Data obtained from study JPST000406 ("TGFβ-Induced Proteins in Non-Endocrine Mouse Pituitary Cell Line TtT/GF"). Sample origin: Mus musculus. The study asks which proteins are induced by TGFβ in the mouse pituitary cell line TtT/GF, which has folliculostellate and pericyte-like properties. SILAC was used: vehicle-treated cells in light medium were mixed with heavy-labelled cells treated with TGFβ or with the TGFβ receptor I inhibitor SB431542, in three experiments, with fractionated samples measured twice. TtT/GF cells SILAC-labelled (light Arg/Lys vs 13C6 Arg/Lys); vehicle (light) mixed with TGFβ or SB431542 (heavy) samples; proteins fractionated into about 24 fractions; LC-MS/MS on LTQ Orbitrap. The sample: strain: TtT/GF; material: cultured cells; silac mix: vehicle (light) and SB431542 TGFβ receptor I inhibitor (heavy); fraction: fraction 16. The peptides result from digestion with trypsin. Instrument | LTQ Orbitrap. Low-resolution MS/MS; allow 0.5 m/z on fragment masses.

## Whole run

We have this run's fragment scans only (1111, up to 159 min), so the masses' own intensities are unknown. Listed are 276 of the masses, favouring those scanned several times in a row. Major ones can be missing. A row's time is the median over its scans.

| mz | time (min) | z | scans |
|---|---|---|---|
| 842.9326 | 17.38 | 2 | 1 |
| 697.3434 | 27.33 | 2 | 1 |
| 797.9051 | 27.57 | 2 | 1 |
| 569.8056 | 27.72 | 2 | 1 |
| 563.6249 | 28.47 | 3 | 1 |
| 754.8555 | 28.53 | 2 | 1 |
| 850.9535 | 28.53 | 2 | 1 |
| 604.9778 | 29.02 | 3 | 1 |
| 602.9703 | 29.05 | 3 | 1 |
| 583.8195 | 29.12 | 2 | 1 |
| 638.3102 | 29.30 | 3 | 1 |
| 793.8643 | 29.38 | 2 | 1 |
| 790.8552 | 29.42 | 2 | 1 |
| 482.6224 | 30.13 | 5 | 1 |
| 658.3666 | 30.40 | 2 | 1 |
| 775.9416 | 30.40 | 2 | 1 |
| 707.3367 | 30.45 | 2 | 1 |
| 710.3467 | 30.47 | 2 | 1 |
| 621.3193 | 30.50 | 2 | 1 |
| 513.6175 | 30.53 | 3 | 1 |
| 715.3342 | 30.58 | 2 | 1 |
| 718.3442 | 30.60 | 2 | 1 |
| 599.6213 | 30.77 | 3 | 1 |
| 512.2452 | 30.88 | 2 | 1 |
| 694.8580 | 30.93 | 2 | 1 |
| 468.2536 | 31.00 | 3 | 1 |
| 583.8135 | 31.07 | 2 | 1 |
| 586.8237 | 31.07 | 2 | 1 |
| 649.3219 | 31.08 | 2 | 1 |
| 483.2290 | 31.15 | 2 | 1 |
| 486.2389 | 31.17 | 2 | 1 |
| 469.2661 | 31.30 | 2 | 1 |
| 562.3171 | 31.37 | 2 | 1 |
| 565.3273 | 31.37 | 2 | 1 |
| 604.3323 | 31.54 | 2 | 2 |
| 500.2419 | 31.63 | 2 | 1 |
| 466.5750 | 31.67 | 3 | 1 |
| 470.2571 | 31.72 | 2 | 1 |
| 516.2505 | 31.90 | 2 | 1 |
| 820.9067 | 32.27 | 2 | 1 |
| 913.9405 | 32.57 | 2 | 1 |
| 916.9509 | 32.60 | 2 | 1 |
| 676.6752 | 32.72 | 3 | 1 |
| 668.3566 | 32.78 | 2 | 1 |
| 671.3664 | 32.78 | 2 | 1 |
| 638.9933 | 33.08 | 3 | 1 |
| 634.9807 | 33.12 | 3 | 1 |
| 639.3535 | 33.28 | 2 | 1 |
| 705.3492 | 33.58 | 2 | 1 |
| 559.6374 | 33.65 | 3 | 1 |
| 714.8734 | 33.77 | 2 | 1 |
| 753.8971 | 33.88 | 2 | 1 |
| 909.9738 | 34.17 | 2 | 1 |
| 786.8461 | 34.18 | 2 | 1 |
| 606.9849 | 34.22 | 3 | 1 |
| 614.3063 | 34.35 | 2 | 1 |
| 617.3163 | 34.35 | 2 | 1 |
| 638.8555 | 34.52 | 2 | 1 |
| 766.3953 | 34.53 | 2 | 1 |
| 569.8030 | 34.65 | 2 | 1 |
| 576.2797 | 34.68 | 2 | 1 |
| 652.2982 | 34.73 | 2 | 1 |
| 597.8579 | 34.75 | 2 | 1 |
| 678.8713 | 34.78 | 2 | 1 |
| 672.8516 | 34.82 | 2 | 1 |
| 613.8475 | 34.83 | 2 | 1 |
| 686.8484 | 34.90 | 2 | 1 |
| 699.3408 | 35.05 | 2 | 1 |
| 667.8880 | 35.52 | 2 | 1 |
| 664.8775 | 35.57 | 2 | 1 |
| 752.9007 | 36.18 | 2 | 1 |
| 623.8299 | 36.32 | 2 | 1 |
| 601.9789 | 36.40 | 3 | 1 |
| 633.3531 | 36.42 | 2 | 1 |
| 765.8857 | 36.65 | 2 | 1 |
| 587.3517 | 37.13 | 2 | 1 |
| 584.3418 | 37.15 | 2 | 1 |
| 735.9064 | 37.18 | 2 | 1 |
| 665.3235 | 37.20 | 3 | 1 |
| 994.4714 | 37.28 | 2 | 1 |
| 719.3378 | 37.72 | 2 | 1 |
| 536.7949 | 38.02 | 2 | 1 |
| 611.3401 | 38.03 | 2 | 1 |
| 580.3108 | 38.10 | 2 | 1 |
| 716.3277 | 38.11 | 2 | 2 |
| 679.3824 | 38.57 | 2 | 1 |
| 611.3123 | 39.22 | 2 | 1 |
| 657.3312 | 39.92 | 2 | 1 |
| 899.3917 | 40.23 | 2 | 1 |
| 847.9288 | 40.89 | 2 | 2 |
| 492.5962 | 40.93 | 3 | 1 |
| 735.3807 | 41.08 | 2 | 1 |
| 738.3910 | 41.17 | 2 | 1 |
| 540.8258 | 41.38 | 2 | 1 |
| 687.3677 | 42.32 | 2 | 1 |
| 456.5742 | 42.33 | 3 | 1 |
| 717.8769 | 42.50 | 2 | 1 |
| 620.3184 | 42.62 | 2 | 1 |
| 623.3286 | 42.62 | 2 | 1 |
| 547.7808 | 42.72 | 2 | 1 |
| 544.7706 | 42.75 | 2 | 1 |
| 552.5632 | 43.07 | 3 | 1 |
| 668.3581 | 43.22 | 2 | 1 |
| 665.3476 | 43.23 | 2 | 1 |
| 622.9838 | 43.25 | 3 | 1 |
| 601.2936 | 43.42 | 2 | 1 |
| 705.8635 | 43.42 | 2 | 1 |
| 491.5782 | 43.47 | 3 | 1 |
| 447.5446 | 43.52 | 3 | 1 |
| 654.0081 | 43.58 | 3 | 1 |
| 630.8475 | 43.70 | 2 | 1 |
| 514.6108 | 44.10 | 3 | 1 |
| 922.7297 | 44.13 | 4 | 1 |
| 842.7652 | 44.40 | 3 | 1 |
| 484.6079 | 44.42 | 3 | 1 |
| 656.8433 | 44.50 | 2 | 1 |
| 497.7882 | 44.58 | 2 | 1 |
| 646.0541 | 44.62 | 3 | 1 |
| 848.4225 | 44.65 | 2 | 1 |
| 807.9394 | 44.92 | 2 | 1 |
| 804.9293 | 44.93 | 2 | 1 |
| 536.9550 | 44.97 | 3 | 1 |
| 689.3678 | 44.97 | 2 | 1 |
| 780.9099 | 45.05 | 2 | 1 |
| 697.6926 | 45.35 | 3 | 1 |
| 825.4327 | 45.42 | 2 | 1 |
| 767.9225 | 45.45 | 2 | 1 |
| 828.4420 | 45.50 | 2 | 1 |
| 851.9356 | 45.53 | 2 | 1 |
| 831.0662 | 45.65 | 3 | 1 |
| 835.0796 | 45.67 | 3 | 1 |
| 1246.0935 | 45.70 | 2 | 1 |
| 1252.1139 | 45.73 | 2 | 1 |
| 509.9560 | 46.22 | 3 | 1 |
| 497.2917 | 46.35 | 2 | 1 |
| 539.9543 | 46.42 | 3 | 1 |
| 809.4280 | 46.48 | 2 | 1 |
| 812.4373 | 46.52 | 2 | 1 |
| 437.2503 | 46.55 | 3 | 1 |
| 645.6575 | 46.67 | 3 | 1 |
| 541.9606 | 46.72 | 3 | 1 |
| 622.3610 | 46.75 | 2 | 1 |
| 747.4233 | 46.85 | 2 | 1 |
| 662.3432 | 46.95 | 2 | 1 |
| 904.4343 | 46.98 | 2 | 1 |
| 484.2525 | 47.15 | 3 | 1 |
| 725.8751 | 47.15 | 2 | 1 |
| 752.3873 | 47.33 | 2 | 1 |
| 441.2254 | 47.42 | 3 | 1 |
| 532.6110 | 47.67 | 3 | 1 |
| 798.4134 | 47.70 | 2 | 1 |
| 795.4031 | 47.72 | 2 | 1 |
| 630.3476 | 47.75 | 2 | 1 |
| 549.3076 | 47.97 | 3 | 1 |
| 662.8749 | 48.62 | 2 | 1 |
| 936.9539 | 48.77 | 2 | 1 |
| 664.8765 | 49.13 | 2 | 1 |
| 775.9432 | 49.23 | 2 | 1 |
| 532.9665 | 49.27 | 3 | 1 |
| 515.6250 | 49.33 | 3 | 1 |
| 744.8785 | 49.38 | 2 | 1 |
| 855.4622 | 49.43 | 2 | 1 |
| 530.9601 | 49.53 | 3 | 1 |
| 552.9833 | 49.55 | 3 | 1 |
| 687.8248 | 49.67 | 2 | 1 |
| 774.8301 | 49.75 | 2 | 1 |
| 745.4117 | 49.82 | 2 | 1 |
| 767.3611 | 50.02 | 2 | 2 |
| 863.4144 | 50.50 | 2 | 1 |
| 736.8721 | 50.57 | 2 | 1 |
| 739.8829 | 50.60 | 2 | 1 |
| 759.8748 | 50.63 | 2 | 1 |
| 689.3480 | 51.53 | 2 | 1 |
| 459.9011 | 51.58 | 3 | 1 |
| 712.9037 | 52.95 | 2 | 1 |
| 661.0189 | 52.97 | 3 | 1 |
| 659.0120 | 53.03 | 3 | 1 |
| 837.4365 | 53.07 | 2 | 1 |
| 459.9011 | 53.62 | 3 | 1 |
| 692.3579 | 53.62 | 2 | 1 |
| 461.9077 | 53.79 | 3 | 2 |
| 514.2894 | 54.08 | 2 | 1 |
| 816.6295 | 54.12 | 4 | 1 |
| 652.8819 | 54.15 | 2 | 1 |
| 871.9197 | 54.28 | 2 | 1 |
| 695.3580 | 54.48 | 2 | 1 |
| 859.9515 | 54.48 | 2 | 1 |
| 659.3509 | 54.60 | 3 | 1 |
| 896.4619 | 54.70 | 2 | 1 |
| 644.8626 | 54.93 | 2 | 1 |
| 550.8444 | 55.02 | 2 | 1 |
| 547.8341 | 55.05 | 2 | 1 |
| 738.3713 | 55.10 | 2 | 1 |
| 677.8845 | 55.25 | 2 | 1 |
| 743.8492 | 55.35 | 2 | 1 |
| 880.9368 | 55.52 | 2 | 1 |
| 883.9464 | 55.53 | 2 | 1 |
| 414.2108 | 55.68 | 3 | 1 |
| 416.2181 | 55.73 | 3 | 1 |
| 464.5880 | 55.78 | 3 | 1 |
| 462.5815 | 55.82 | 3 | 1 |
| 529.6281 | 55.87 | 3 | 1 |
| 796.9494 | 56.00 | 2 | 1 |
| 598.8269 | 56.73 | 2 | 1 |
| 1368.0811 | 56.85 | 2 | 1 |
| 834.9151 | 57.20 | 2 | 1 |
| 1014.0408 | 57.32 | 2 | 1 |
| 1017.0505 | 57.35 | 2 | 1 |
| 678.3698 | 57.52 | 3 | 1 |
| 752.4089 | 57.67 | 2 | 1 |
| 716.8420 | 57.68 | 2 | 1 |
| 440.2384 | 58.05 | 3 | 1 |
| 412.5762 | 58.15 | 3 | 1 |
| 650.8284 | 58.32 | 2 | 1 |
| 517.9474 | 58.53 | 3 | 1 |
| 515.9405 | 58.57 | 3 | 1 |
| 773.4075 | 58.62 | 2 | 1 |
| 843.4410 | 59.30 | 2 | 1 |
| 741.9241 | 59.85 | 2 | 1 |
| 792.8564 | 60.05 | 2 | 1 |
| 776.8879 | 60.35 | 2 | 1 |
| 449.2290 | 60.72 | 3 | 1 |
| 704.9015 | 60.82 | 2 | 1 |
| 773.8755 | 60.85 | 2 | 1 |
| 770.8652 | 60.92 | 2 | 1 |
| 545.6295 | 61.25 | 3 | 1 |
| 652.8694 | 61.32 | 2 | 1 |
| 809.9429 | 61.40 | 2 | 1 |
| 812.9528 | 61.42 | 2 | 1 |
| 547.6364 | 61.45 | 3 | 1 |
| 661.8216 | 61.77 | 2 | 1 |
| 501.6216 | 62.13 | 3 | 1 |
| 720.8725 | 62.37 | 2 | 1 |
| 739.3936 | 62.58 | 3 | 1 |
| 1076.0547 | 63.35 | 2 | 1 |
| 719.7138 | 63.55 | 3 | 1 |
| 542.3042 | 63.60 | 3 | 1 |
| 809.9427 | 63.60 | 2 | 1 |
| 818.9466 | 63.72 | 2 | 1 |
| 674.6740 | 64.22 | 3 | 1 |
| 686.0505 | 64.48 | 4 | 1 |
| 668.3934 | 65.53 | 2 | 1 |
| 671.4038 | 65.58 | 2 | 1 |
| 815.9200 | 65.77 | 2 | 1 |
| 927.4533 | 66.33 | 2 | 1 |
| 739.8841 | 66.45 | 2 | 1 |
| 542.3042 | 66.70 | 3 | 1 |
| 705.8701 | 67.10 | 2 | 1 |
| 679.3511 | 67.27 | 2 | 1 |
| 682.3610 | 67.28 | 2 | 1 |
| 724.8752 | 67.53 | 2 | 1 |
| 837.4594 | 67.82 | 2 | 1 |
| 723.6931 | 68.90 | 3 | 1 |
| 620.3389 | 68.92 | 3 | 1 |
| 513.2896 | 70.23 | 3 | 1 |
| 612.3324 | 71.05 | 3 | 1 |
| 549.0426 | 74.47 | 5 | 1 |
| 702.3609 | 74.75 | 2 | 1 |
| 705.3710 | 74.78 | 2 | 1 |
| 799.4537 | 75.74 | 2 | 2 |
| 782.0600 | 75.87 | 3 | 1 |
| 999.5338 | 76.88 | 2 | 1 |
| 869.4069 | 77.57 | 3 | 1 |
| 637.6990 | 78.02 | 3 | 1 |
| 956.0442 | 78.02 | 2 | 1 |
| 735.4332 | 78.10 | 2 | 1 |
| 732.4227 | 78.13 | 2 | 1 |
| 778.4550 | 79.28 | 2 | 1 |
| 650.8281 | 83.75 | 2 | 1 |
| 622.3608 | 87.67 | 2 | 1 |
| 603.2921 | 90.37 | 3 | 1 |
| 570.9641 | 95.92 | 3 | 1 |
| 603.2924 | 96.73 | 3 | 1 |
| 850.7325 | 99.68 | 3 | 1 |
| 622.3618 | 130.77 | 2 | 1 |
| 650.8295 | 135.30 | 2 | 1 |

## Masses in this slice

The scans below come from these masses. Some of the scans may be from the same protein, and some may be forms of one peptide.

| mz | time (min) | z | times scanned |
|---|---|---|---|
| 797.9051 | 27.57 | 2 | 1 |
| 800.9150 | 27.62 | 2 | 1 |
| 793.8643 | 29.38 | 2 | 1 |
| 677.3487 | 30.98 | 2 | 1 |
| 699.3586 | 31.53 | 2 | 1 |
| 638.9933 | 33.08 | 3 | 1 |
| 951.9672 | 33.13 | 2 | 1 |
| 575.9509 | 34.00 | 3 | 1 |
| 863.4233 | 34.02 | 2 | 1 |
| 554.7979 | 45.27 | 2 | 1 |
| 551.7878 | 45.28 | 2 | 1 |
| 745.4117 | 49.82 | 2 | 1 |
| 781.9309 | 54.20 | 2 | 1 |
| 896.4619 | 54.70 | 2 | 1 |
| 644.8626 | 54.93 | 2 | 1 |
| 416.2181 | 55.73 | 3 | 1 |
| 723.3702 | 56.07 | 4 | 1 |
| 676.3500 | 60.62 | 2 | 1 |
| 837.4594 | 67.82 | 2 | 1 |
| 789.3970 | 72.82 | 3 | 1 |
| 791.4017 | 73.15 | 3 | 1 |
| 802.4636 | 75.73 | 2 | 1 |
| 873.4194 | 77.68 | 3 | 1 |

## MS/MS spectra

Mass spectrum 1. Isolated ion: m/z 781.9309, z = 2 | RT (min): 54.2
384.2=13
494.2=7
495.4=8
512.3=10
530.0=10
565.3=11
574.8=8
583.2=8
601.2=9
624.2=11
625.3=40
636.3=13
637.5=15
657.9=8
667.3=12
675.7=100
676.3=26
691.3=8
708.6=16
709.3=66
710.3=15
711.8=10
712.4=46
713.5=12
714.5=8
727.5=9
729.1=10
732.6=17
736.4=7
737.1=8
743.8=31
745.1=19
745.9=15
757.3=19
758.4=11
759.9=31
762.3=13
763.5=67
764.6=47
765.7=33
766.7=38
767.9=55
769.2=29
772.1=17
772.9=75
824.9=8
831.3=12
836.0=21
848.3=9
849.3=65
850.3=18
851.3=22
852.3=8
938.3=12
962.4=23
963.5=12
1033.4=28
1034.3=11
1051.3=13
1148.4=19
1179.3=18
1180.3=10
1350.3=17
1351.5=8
Possible identities:
  VITTDALHSLQSGSK(+6.02), almost certain
Fragment assignments: 675.7 is y13(2+), 772.9 is precursor-H2O(2+), 849.3 is y8, 712.4 is y7, 625.3 is y6, 1033.4 is y10, 962.4 is y9, 851.3 is b8, 1148.4 is y11, 850.3 is y8 13C, 1179.3 is b11, 1350.3 is y13, 1051.3 is b10, 384.2 is y4, 963.5 is y9 13C, 831.3 is y8-H2O, 713.5 is y7 13C, 938.3 is b9, 1034.3 is y10 13C, 530.0 is b5, 1180.3 is b11 13C, 512.3 is y5, 601.2 is b6, 1351.5 is y13 13C, 583.2 is b6-H2O, 574.8 is y11(2+), 852.3 is b8 13C, 494.2 is y5-H2O

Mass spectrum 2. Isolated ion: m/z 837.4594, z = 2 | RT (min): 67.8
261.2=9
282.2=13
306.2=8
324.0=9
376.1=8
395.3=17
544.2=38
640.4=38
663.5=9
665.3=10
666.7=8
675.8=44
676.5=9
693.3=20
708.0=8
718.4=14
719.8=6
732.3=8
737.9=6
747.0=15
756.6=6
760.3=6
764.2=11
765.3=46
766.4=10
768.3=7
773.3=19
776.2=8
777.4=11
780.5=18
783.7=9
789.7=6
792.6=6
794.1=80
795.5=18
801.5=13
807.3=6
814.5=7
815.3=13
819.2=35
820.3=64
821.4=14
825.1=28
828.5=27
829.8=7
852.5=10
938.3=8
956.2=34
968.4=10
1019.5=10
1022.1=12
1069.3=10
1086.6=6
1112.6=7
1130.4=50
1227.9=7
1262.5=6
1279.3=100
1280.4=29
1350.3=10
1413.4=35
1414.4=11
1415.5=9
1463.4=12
Possible identities:
  LPIAPLIMGSHPADNK, almost certain
Fragment assignments: 1279.3 is y12, 1130.4 is b11, 675.8 is y13(2+), 640.4 is y12(2+), 544.2 is y5, 1413.4 is b14, 956.2 is y9, 1280.4 is y12 13C, 825.1 is y8, 828.5 is precursor-H2O(2+), 395.3 is b4, 718.4 is b7, 1463.4 is y14, 764.2 is b15(2+), 1414.4 is b14 13C, 1069.3 is y10, 1350.3 is y13, 261.2 is y2, 324.0 is b3, 732.3 is y14(2+), 306.2 is b3-H2O, 376.1 is y3, 938.3 is y9-H2O, 1112.6 is b11-H2O, 768.3 is y7, 807.3 is y8-H2O, 1262.5 is y12-NH3

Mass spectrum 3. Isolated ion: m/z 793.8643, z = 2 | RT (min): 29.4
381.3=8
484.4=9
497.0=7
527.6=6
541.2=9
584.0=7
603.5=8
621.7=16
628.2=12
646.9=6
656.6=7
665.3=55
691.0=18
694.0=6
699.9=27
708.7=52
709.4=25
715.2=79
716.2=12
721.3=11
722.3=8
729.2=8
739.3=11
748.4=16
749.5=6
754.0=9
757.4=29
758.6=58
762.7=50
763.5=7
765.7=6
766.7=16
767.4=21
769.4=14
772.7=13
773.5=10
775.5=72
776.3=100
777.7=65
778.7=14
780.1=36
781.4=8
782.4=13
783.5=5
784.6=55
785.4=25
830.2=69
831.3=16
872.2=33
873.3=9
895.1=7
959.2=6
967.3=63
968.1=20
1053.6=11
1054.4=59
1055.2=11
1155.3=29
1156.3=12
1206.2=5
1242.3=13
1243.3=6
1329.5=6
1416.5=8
Possible identities:
  GLSSSTSHDSSC(+57.02)SLR(+6.02), almost certain
Fragment assignments: 715.2 is y6, 830.2 is y7, 967.3 is y8, 1054.4 is y9, 784.6 is precursor-H2O(2+), 665.3 is y12(2+), 708.7 is y13(2+), 872.2 is b9, 1155.3 is y10, 757.4 is b8, 699.9 is y13-H2O(2+), 968.1 is y8 13C, 621.7 is y11(2+), 831.3 is y7 13C, 1242.3 is y11, 716.2 is y6 13C, 628.2 is y5, 1156.3 is y10 13C, 1055.2 is y9 13C, 739.3 is b8-H2O, 541.2 is y4, 873.3 is b9 13C, 484.4 is y8(2+), 1416.5 is y13, 729.2 is a8, 381.3 is y3, 1243.3 is y11 13C, 527.6 is y9(2+), 1329.5 is y12, 959.2 is b10, 1206.2 is b12

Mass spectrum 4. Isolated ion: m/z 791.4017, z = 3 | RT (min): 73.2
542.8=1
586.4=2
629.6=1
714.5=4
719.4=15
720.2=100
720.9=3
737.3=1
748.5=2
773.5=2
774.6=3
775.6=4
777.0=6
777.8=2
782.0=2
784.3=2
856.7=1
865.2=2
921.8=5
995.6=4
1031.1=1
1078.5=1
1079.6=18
Possible identities:
  DVPAFLQQSQSSGPGQAAVWHR(+6.02), highly likely
Fragment assignments: 720.2 is y20(3+), 1079.6 is y20(2+), 921.8 is y17(2+), 995.6 is y18(2+)

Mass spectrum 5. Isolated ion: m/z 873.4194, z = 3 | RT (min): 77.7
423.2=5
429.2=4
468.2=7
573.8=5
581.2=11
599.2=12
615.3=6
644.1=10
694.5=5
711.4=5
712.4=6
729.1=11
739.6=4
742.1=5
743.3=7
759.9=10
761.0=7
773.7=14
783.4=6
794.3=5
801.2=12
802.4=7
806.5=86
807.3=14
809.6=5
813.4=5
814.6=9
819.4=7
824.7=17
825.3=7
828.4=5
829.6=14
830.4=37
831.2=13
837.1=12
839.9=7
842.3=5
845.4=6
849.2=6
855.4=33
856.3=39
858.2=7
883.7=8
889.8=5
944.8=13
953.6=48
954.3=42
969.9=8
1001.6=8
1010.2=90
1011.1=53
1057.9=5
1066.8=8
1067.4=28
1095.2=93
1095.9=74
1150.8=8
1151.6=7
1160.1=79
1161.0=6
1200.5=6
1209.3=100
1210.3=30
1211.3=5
Possible identities:
  SIVEGIIEEEEEDEEGSESVNK(+6.02)R(+6.02), almost certain
Fragment assignments: 1209.3 is y21(2+), 1095.2 is b20(2+) or y19(2+), 1010.2 is y17(2+), 1160.1 is y20(2+), 953.6 is y16(2+), 1067.4 is y18(2+), 824.7 is y14(2+), 773.7 is y20(3+), 944.8 is y16-H2O(2+), 599.2 is b6, 581.2 is b6-H2O, 814.6 is y7-NH3, 468.2 is b5-H2O, 712.4 is b7, 573.8 is y10(2+)

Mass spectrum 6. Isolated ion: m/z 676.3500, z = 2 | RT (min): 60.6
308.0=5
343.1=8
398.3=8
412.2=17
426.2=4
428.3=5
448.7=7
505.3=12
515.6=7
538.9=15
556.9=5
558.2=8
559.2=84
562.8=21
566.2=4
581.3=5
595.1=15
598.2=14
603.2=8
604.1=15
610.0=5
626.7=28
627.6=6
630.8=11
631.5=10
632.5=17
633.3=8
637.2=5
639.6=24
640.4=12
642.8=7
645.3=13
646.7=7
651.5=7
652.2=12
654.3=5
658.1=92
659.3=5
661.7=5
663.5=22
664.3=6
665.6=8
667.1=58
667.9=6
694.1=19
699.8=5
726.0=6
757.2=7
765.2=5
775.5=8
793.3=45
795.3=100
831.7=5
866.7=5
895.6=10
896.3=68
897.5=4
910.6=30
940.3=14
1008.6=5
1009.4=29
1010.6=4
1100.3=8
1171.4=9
Possible identities:
  VGADLTHVFC(+57.02)AR(+6.02), almost certain
Fragment assignments: 795.3 is y6, 658.1 is y5, 559.2 is y4, 896.3 is y7, 667.1 is precursor-H2O(2+), 793.3 is b8, 1009.4 is y8, 626.7 is y11(2+), 562.8 is y9(2+), 412.2 is y3, 598.2 is y10(2+), 940.3 is b9, 505.3 is y8(2+), 1171.4 is b11, 343.1 is b4, 1100.3 is b10, 398.3 is y6(2+), 448.7 is y7(2+), 1010.6 is y8 13C

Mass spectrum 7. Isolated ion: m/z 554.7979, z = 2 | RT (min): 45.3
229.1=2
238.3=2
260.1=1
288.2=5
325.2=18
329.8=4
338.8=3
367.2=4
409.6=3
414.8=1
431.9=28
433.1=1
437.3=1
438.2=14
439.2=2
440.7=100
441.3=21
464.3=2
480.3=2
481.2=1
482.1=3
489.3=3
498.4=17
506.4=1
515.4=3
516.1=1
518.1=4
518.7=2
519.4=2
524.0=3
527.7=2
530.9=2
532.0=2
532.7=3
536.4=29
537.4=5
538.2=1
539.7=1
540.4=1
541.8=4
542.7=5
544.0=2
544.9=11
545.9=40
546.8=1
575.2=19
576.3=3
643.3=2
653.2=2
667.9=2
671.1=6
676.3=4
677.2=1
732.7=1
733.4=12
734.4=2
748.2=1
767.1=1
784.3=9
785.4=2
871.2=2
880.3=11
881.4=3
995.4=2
Possible identities:
  IDFGTHISGR(+6.02), almost certain
Fragment assignments: 440.7 is y8(2+), 545.9 is precursor-H2O(2+), 431.9 is y8-H2O(2+), 575.2 is y5, 325.2 is y3, 498.4 is y9(2+), 438.2 is y4, 733.4 is y7, 880.3 is y8, 784.3 is b7, 288.2 is y5(2+), 676.3 is y6, 367.2 is y7(2+), 338.8 is y6(2+), 576.3 is y5 13C, 881.4 is y8 13C, 734.4 is y7 13C, 653.2 is b6-H2O, 229.1 is b2, 995.4 is y9, 785.4 is b7 13C, 439.2 is y4 13C, 677.2 is y6 13C

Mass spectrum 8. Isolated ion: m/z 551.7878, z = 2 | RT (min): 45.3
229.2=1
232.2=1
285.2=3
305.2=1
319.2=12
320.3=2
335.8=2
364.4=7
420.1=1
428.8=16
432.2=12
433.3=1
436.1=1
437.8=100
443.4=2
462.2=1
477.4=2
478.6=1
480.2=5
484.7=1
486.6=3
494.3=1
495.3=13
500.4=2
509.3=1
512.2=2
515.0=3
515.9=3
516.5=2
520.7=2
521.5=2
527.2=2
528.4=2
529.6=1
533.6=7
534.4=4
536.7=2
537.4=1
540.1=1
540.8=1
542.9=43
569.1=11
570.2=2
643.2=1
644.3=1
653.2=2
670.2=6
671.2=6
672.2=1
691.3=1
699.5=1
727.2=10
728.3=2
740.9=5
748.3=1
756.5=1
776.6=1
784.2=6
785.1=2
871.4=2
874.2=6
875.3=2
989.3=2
Relative to scan 7, this peptide measures about 6.02 Da lighter. Shared peaks include scan 7's b7. Shifted by that mass, divided by the ion's charge: scan 7's y3 to 319.2, y4 to 432.2, y5 to 569.1, y5(2+) to 285.2, y6 to 670.2.
Possible identities:
  IDFGTHISGR, almost certain
Fragment assignments: 437.8 is y8(2+), 542.9 is precursor-H2O(2+), 428.8 is y8-H2O(2+), 495.3 is y9(2+), 319.2 is y3, 432.2 is y4, 569.1 is y5, 727.2 is y7, 874.2 is y8, 784.2 is b7, 671.2 is b6, 670.2 is y6, 285.2 is y5(2+), 570.2 is y5 13C, 335.8 is y6(2+), 875.3 is y8 13C, 785.1 is b7 13C, 728.3 is y7 13C, 433.3 is y4 13C, 672.2 is b6 13C

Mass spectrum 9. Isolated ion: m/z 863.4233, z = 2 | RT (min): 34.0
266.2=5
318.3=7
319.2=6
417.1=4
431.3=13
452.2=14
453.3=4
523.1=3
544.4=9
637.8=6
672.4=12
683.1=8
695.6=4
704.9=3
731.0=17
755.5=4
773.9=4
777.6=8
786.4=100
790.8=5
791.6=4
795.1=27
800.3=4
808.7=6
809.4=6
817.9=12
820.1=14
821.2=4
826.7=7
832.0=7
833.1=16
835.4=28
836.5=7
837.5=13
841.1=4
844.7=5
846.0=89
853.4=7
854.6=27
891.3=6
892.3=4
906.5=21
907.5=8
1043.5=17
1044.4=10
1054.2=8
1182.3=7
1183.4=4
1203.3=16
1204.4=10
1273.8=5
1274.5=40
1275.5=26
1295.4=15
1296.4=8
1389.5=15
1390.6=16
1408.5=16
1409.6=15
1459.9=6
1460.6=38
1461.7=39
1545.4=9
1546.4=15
Possible identities:
  HQADAC(+57.02)HAYQIIHR(+6.02), almost certain
Fragment assignments: 1274.5 is y10, 1461.7 is y12 13C, 1460.6 is y12, 835.4 is y6, 854.6 is precursor-H2O(2+), 795.1 is y13(2+), 1275.5 is y10 13C, 906.5 is y7, 1043.5 is y8, 731.0 is y12(2+), 1390.6 is b12-H2O, 1203.3 is y9, 1408.5 is b12, 1389.5 is y11, 1409.6 is b12 13C, 1295.4 is b11, 452.2 is b4, 820.1 is b7, 431.3 is y3, 672.4 is y5, 1204.4 is y9 13C, 1044.4 is y8 13C, 1545.4 is b13, 544.4 is y4, 1296.4 is b11 13C, 683.1 is b6, 1054.2 is b9, 907.5 is y7 13C, 836.5 is y6 13C, 1182.3 is b10, 318.3 is y2, 891.3 is b8, 637.8 is y10(2+), 266.2 is b2, 821.2 is b7 13C, 1183.4 is b10 13C, 453.3 is b4 13C, 892.3 is b8 13C, 523.1 is b5

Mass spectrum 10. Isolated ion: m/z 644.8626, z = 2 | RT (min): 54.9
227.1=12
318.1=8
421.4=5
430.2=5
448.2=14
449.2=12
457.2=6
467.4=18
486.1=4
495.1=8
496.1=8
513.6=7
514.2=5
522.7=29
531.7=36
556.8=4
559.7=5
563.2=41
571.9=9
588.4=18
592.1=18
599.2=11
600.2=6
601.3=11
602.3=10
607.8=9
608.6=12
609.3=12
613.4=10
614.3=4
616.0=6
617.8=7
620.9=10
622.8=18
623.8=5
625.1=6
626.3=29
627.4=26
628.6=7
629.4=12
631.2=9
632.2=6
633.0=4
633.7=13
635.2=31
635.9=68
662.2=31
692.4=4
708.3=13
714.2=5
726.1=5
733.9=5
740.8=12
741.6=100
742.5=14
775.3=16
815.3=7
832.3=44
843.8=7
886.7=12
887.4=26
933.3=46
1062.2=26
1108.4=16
Possible identities:
  LLETGLVNMHR(+6.02), almost certain
Fragment assignments: 635.9 is precursor-H2O(2+), 933.3 is y8, 832.3 is y7, 563.2 is y4, 531.7 is y9(2+), 662.2 is y5, 1062.2 is y9, 588.4 is y10(2+), 467.4 is y8(2+), 1108.4 is b10, 775.3 is y6, 708.3 is b7-H2O, 609.3 is b6-H2O, 227.1 is b2, 599.2 is a6, 318.1 is y2, 815.3 is y7-NH3, 457.2 is b4, 514.2 is b5

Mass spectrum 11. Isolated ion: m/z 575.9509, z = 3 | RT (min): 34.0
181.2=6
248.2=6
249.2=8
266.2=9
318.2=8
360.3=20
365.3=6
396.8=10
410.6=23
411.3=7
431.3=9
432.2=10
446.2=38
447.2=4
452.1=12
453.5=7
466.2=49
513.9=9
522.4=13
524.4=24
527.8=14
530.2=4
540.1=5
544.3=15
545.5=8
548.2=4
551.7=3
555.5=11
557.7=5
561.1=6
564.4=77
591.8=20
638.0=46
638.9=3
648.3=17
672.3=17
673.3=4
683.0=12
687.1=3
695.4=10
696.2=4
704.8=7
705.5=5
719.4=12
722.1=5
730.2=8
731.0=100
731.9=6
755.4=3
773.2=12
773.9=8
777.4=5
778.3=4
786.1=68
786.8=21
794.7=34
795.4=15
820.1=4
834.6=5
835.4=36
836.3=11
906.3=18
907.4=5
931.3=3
The same neutral mass as scan 9, in a different charge state and at about the same time. Shared peaks include that scan's y3, y4, y5, y6, y7, y10(2+), y12(2+) and y13(2+).
Possible identities:
  HQADAC(+57.02)HAYQIIHR(+6.02), almost certain
Fragment assignments: 731.0 is y12(2+), 638.0 is y10(2+), 446.2 is b8(2+), 835.4 is y6, 794.7 is y13(2+), 410.6 is b7(2+), 591.8 is b10(2+), 906.3 is y7, 672.3 is y5, 648.3 is b11(2+), 544.3 is y4, 527.8 is b9(2+), 522.4 is y8(2+), 773.2 is b13(2+), 683.0 is b6, 452.1 is b4, 836.3 is y6 13C, 695.4 is y11(2+), 431.3 is y3, 318.2 is y2, 704.8 is b12(2+), 907.4 is y7 13C, 820.1 is b7, 673.3 is y5 13C

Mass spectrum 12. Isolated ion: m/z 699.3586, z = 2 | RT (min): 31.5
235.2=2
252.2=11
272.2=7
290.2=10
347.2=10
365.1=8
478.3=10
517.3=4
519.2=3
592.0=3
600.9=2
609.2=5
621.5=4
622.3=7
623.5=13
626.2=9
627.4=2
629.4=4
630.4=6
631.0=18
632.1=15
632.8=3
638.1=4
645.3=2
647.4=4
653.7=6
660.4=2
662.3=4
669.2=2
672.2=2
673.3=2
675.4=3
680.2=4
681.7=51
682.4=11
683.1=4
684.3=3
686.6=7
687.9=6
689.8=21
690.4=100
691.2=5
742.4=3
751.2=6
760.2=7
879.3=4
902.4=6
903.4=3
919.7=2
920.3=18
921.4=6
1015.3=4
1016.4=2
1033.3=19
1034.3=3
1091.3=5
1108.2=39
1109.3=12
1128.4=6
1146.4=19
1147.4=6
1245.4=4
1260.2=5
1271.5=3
Possible identities:
  HNIIC(+57.02)LQNDHK(+6.02), almost certain
Fragment assignments: 690.4 is precursor-H2O(2+), 1108.2 is b9, 1033.3 is y8, 1146.4 is y9, 920.3 is y7, 631.0 is y10(2+), 623.5 is b10(2+), 1109.3 is b9 13C, 252.2 is b2, 347.2 is b3-H2O, 478.3 is b4, 290.2 is y2, 365.1 is b3, 760.2 is y6, 751.2 is b6, 1128.4 is y9-H2O, 1147.4 is y9 13C, 902.4 is y7-H2O, 921.4 is y7 13C, 1091.3 is b9-NH3, 638.1 is b5, 879.3 is b7, 517.3 is y8(2+), 1245.4 is b10, 1015.3 is y8-H2O, 742.4 is y6-H2O, 1034.3 is y8 13C, 519.2 is y4

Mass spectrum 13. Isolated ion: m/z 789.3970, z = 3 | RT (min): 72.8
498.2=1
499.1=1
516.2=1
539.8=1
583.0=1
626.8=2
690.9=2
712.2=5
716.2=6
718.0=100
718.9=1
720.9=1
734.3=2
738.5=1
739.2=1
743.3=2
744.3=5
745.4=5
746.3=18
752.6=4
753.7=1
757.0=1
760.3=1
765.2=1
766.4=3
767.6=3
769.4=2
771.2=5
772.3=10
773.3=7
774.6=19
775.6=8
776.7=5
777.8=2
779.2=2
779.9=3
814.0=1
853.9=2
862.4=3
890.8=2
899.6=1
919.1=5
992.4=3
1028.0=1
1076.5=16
Compared with scan 4, this peptide measures about 6.01 Da lighter. Shifted by that mass, divided by the ion's charge: that scan's y17(2+) to 919.1, y18(2+) to 992.4, y20(2+) to 1076.5, y20(3+) to 718.0.
Possible identities:
  DVPAFLQQSQSSGPGQAAVWHR, highly likely
Fragment assignments: 718.0 is y20(3+), 1076.5 is y20(2+), 919.1 is y17(2+), 992.4 is y18(2+), 862.4 is y16(2+), 734.3 is y14(2+)

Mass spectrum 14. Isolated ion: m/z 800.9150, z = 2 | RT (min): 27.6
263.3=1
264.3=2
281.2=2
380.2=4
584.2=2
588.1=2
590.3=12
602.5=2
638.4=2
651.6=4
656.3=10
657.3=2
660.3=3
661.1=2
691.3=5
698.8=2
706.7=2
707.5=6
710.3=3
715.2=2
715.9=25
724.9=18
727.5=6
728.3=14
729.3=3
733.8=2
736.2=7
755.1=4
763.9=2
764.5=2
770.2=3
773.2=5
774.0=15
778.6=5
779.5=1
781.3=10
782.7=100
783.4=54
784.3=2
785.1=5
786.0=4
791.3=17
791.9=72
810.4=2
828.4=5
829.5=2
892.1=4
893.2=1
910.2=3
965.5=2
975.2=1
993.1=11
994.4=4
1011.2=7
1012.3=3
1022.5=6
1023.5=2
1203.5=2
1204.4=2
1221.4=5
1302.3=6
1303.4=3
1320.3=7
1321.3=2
Possible identities:
  EGTYQGHHTPIVQK(+6.02), almost certain
Fragment assignments: 791.9 is precursor-H2O(2+), 715.9 is b13-H2O(2+), 724.9 is b13(2+), 590.3 is y5, 1011.2 is b9, 736.2 is y13(2+), 1022.5 is y9, 773.2 is b7, 828.4 is y7, 1221.4 is b11, 691.3 is y6, 755.1 is b7-H2O, 380.2 is y3, 1012.3 is b9 13C, 910.2 is b8, 1204.4 is b11-NH3, 698.8 is y12-H2O(2+), 1203.5 is b11-H2O, 810.4 is y7-H2O, 1023.5 is y9 13C, 829.5 is y7 13C

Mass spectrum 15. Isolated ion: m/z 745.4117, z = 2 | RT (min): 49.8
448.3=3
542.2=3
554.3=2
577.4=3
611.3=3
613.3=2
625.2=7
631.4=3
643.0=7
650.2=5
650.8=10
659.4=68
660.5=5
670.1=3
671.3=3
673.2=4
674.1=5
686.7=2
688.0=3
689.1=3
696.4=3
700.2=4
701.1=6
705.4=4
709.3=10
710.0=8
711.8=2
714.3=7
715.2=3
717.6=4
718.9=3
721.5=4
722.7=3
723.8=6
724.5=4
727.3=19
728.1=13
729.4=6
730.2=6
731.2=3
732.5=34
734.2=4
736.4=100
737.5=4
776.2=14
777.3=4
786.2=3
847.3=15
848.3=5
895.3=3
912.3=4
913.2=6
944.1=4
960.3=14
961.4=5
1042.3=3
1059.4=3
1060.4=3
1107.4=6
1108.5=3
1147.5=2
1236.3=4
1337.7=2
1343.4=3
Possible identities:
  ATPLFIAAQEGHTK(+6.02), almost certain
Fragment assignments: 736.4 is precursor-H2O(2+), 659.4 is y12(2+), 847.3 is y8, 960.3 is y9, 776.2 is y7, 650.8 is y12-NH3(2+) or y12-H2O(2+), 625.2 is b6-H2O, 714.3 is b7, 1107.4 is y10, 848.3 is y8 13C, 961.4 is y9 13C, 705.4 is y6, 777.3 is y7 13C, 1236.3 is b12, 1108.5 is y10 13C, 895.3 is b9-H2O, 696.4 is b7-H2O, 1042.3 is b10, 715.2 is b7 13C

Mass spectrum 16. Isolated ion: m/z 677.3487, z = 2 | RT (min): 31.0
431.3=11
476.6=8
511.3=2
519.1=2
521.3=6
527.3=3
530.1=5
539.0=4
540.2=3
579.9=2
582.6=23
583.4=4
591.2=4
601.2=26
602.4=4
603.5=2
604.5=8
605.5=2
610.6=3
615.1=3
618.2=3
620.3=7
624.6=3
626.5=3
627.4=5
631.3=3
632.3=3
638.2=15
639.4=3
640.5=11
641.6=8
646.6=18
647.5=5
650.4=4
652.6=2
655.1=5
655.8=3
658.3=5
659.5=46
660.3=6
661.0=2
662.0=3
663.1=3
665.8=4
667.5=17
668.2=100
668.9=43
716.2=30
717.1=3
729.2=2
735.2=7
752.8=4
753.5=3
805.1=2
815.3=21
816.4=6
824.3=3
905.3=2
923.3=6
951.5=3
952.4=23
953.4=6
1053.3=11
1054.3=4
Possible identities:
  ATQTHVDAVYSR(+6.02), almost certain
Fragment assignments: 668.2 is precursor-H2O(2+), 716.2 is y6, 601.2 is y5, 952.4 is y8, 815.3 is y7, 638.2 is b6, 431.3 is y3, 1053.3 is y9, 476.6 is y8(2+), 735.2 is b7-H2O, 620.3 is b6-H2O, 923.3 is b9, 816.4 is y7 13C, 953.4 is y8 13C, 602.4 is y5 13C, 1054.3 is y9 13C, 824.3 is b8, 717.1 is y6 13C, 639.4 is b6 13C, 905.3 is b9-H2O

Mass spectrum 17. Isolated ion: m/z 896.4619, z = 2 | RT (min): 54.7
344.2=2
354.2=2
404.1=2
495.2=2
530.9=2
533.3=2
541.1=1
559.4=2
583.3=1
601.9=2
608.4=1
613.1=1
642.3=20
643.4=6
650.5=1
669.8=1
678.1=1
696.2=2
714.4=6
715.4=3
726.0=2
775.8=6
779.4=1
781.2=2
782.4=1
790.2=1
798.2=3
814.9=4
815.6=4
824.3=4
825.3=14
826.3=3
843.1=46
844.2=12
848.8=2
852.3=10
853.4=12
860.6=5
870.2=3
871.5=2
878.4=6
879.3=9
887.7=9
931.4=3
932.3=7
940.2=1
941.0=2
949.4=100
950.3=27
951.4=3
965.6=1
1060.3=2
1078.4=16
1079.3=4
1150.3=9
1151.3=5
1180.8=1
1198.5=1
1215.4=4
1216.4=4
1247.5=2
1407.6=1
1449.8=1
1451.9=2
Possible identities:
  AGLTFSHEPPLPQNQR, almost certain
Fragment assignments: 949.4 is y8, 843.1 is b8, 950.3 is y8 13C, 642.3 is y5, 1078.4 is y9, 825.3 is b8-H2O, 844.2 is b8 13C, 852.3 is y7, 887.7 is precursor-H2O(2+), 1150.3 is b11, 932.3 is y8-NH3, 714.4 is b7, 643.4 is y5 13C, 775.8 is y13(2+), 1151.3 is b11 13C, 1215.4 is y10, 1216.4 is y10 13C, 1079.3 is y9 13C, 931.4 is y8-H2O, 826.3 is b8-H2O 13C, 715.4 is b7 13C, 1060.3 is y9-H2O, 530.9 is y9-H2O(2+)

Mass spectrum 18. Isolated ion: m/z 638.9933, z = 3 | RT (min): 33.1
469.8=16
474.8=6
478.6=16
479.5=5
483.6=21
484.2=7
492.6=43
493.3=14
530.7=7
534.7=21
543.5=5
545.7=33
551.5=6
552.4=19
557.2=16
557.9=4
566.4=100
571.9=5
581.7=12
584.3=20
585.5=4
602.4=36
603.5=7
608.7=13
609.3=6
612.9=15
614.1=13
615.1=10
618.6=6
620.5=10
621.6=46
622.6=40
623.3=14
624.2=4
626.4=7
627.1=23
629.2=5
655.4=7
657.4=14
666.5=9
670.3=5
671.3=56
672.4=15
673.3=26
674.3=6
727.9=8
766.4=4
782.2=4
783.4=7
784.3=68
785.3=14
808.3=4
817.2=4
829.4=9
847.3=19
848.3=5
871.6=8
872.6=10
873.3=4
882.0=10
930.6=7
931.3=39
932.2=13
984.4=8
Possible identities:
  ATGPK(+6.02)PDSSHFISGSASEK(+6.02), almost certain
Fragment assignments: 566.4 is b11(2+), 784.3 is y8, 671.3 is y7, 621.6 is y12(2+), 492.6 is b10(2+), 931.3 is y9, 673.3 is b7, 534.7 is y10(2+), 584.3 is y6, 847.3 is b9, 672.4 is y7 13C, 623.3 is b12(2+), 785.3 is y8 13C, 657.4 is b13-H2O(2+), 932.2 is y9 13C, 882.0 is b18(2+), 666.5 is b13(2+), 829.4 is b9-H2O, 727.9 is y14(2+), 984.4 is b10, 655.4 is b7-H2O, 674.3 is b7 13C, 848.3 is b9 13C

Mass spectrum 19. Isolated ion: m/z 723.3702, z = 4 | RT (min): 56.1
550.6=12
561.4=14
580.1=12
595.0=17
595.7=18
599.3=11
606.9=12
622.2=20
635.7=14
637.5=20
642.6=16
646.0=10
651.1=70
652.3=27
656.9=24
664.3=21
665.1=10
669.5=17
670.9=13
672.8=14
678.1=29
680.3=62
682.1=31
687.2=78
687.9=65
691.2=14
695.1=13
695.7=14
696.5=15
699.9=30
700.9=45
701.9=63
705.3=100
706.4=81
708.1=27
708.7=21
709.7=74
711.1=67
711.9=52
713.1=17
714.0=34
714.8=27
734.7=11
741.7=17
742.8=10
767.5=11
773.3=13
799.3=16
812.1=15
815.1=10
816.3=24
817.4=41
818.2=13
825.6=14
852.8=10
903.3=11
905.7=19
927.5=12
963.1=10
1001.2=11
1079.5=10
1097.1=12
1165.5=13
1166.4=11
Possible identities: no reliable match

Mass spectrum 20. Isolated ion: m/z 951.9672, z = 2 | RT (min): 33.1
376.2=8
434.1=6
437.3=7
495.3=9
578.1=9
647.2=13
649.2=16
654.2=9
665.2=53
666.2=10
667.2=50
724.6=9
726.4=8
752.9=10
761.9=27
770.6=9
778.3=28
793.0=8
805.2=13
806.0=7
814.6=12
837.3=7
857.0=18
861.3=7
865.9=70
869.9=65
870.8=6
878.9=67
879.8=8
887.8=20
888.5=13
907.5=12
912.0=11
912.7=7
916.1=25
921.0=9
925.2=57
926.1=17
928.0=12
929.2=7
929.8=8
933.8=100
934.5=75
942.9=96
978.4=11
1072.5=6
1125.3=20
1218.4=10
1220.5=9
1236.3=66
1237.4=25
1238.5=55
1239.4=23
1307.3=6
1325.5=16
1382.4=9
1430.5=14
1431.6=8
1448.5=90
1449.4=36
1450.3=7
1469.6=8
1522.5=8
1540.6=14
Possible identities:
  ATGPKPDSSHFISGSASEK, almost certain
Fragment assignments: 942.9 is precursor-H2O(2+), 1448.5 is y14, 865.9 is y17(2+), 878.9 is b18(2+), 1236.3 is y12, 925.2 is y9, 1238.5 is b12, 665.2 is y7, 667.2 is b7, 1449.4 is y14 13C, 778.3 is y8, 1237.4 is y12 13C, 1239.4 is b12 13C, 1125.3 is b11, 926.1 is y9 13C, 649.2 is b7-H2O, 1325.5 is b13, 1430.5 is y14-H2O, 1540.6 is b16, 647.2 is y7-H2O, 978.4 is b10, 1218.4 is y12-H2O, 666.2 is y7 13C, 578.1 is y6, 1220.5 is b12-H2O, 1469.6 is b15, 1431.6 is y14-H2O 13C, 837.3 is y16(2+), 437.3 is b5-H2O, 434.1 is y4

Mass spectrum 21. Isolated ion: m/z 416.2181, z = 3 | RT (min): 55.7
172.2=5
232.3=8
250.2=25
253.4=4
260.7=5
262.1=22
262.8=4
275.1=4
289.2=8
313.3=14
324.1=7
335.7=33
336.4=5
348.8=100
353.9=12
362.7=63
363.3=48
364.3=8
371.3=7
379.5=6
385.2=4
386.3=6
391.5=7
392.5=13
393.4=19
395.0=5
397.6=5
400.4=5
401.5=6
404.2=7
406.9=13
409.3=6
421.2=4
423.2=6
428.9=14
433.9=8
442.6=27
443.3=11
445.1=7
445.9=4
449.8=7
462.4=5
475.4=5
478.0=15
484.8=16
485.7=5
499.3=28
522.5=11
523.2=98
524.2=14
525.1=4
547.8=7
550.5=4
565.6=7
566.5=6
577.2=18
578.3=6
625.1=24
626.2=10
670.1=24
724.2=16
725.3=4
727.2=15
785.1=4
Possible identities:
  GEHVPGFC(+57.02)LPK(+6.02), almost certain
Fragment assignments: 523.2 is y4, 362.7 is b7(2+), 363.3 is y3, 335.7 is y5(2+), 499.3 is b9(2+), 442.6 is b8(2+), 250.2 is y2, 670.1 is y5, 262.1 is y4(2+), 577.2 is b6, 724.2 is b7, 727.2 is y6, 524.2 is y4 13C, 353.9 is b7-H2O(2+), 289.2 is b6(2+), 547.8 is b10(2+), 324.1 is b3, 423.2 is b4, 578.3 is b6 13C, 260.7 is b5(2+), 725.3 is b7 13C

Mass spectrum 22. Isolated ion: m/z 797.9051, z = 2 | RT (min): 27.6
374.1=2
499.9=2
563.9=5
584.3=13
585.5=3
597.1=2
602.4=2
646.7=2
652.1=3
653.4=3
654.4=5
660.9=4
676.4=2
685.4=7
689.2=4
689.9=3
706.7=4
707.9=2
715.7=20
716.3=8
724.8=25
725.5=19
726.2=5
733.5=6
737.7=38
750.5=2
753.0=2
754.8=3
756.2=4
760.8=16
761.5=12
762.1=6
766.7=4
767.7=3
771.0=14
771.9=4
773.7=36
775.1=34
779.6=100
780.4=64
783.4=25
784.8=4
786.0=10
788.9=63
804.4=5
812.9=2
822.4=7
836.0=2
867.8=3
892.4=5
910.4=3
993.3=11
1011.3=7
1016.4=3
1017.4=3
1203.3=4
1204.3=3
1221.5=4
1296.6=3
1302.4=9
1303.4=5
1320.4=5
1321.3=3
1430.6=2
Against scan 14, this peptide measures about 6.02 Da lighter. The peaks in common include that scan's b8, b9 and b11. Moved by the same mass: scan 14's y3 to 374.1, y5 to 584.3, y6 to 685.4, y7 to 822.4.
Possible identities:
  EGTYQGHHTPIVQK, almost certain
Fragment assignments: 788.9 is precursor-H2O(2+), 724.8 is b13(2+) or y13-H2O(2+), 584.3 is y5, 993.3 is b9-H2O, 1302.4 is b12-H2O, 685.4 is y6, 1011.3 is b9, 822.4 is y7, 654.4 is y11(2+), 804.4 is y7-H2O, 1303.4 is b12-H2O 13C, 892.4 is b8-H2O, 1320.4 is b12, 756.2 is b7-NH3, 1221.5 is b11, 910.4 is b8, 1321.3 is b12 13C, 374.1 is y3, 1430.6 is b13-H2O

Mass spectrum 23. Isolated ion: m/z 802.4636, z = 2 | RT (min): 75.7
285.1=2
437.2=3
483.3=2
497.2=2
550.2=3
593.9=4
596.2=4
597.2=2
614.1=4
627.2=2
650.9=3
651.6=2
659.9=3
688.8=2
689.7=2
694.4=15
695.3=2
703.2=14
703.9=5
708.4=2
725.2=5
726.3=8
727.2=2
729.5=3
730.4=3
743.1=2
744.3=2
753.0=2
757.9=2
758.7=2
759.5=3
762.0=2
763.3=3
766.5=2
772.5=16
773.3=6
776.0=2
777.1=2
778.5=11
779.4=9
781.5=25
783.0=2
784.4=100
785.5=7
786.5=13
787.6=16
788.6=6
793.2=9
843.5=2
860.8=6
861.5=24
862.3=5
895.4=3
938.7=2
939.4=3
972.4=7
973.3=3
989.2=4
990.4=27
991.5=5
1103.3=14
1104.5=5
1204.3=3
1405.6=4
Possible identities:
  VVSNTIEPLTLFHK(+6.02), almost certain
Fragment assignments: 990.4 is y8, 861.5 is y7, 694.4 is y12-H2O(2+), 703.2 is y12(2+), 1103.3 is y9, 793.2 is precursor-H2O(2+), 726.3 is b7-NH3, 972.4 is y8-H2O, 862.3 is y7 13C, 991.5 is y8 13C, 1104.5 is y9 13C, 725.2 is b7-H2O, 596.2 is b6-H2O, 614.1 is b6, 1405.6 is y12, 659.9 is y11(2+), 550.2 is y4, 973.3 is y8-H2O 13C, 437.2 is y3, 727.2 is b7-NH3 13C

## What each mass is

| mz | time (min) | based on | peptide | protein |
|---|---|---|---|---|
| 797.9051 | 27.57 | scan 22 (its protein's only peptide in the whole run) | EGTYQGHHTPIVQK | mt-Co3 (rests on one peptide) |
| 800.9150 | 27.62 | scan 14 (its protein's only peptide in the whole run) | EGTYQGHHTPIVQK(+6.02) | mt-Co3 (rests on one peptide) |
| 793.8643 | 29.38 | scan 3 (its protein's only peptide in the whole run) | GLSSSTSHDSSC(+57.02)SLR(+6.02) | Sun1 (rests on one peptide) |
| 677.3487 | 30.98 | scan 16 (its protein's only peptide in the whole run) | ATQTHVDAVYSR(+6.02) | Heatr5b (rests on one peptide) |
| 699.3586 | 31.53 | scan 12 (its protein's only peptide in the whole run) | HNIIC(+57.02)LQNDHK(+6.02) | Psmd9 (rests on one peptide) |
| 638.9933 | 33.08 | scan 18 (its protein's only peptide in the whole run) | ATGPK(+6.02)PDSSHFISGSASEK(+6.02) | Lmo7 (rests on one peptide) |
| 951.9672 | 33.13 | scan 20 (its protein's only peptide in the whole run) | ATGPKPDSSHFISGSASEK | Lmo7 (rests on one peptide) |
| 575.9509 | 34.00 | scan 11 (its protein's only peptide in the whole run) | HQADAC(+57.02)HAYQIIHR(+6.02) | Lgmn (rests on one peptide) |
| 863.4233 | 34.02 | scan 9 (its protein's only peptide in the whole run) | HQADAC(+57.02)HAYQIIHR(+6.02) | Lgmn (rests on one peptide) |
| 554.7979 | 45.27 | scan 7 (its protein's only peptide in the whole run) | IDFGTHISGR(+6.02) | Metap2 (rests on one peptide) |
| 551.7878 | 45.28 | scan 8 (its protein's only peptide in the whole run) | IDFGTHISGR | Metap2 (rests on one peptide) |
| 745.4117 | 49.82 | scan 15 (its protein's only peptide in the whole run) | ATPLFIAAQEGHTK(+6.02) | Asb3 (rests on one peptide) |
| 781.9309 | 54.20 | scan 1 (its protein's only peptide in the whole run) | VITTDALHSLQSGSK(+6.02) | Magi1 (rests on one peptide) |
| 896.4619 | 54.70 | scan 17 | AGLTFSHEPPLPQNQR | Mon2 |
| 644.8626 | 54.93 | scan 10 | LLETGLVNMHR(+6.02) | Mon2 |
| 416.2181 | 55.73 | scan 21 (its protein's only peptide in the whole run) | GEHVPGFC(+57.02)LPK(+6.02) | Gcn1 (rests on one peptide) |
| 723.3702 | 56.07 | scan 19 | unassigned | - |
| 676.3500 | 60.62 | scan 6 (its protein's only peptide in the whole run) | VGADLTHVFC(+57.02)AR(+6.02) | Naxd (rests on one peptide) |
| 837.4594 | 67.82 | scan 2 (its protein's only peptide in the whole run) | LPIAPLIMGSHPADNK | Med1 (rests on one peptide) |
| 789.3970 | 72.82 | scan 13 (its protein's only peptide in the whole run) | DVPAFLQQSQSSGPGQAAVWHR | Psmd13 (rests on one peptide) |
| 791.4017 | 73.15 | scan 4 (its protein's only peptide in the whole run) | DVPAFLQQSQSSGPGQAAVWHR(+6.02) | Psmd13 (rests on one peptide) |
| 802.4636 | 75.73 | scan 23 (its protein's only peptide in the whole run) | VVSNTIEPLTLFHK(+6.02) | Map1a (rests on one peptide) |
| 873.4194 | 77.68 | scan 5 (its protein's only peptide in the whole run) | SIVEGIIEEEEEDEEGSESVNK(+6.02)R(+6.02) | Ppme1 (rests on one peptide) |

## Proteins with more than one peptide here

- Scans 10 and 17: 2 peptides of Protein MON2 homolog (Mon2, Q80TL7). These scans cover residues 795-805 and 843-858 of its 1715 residues.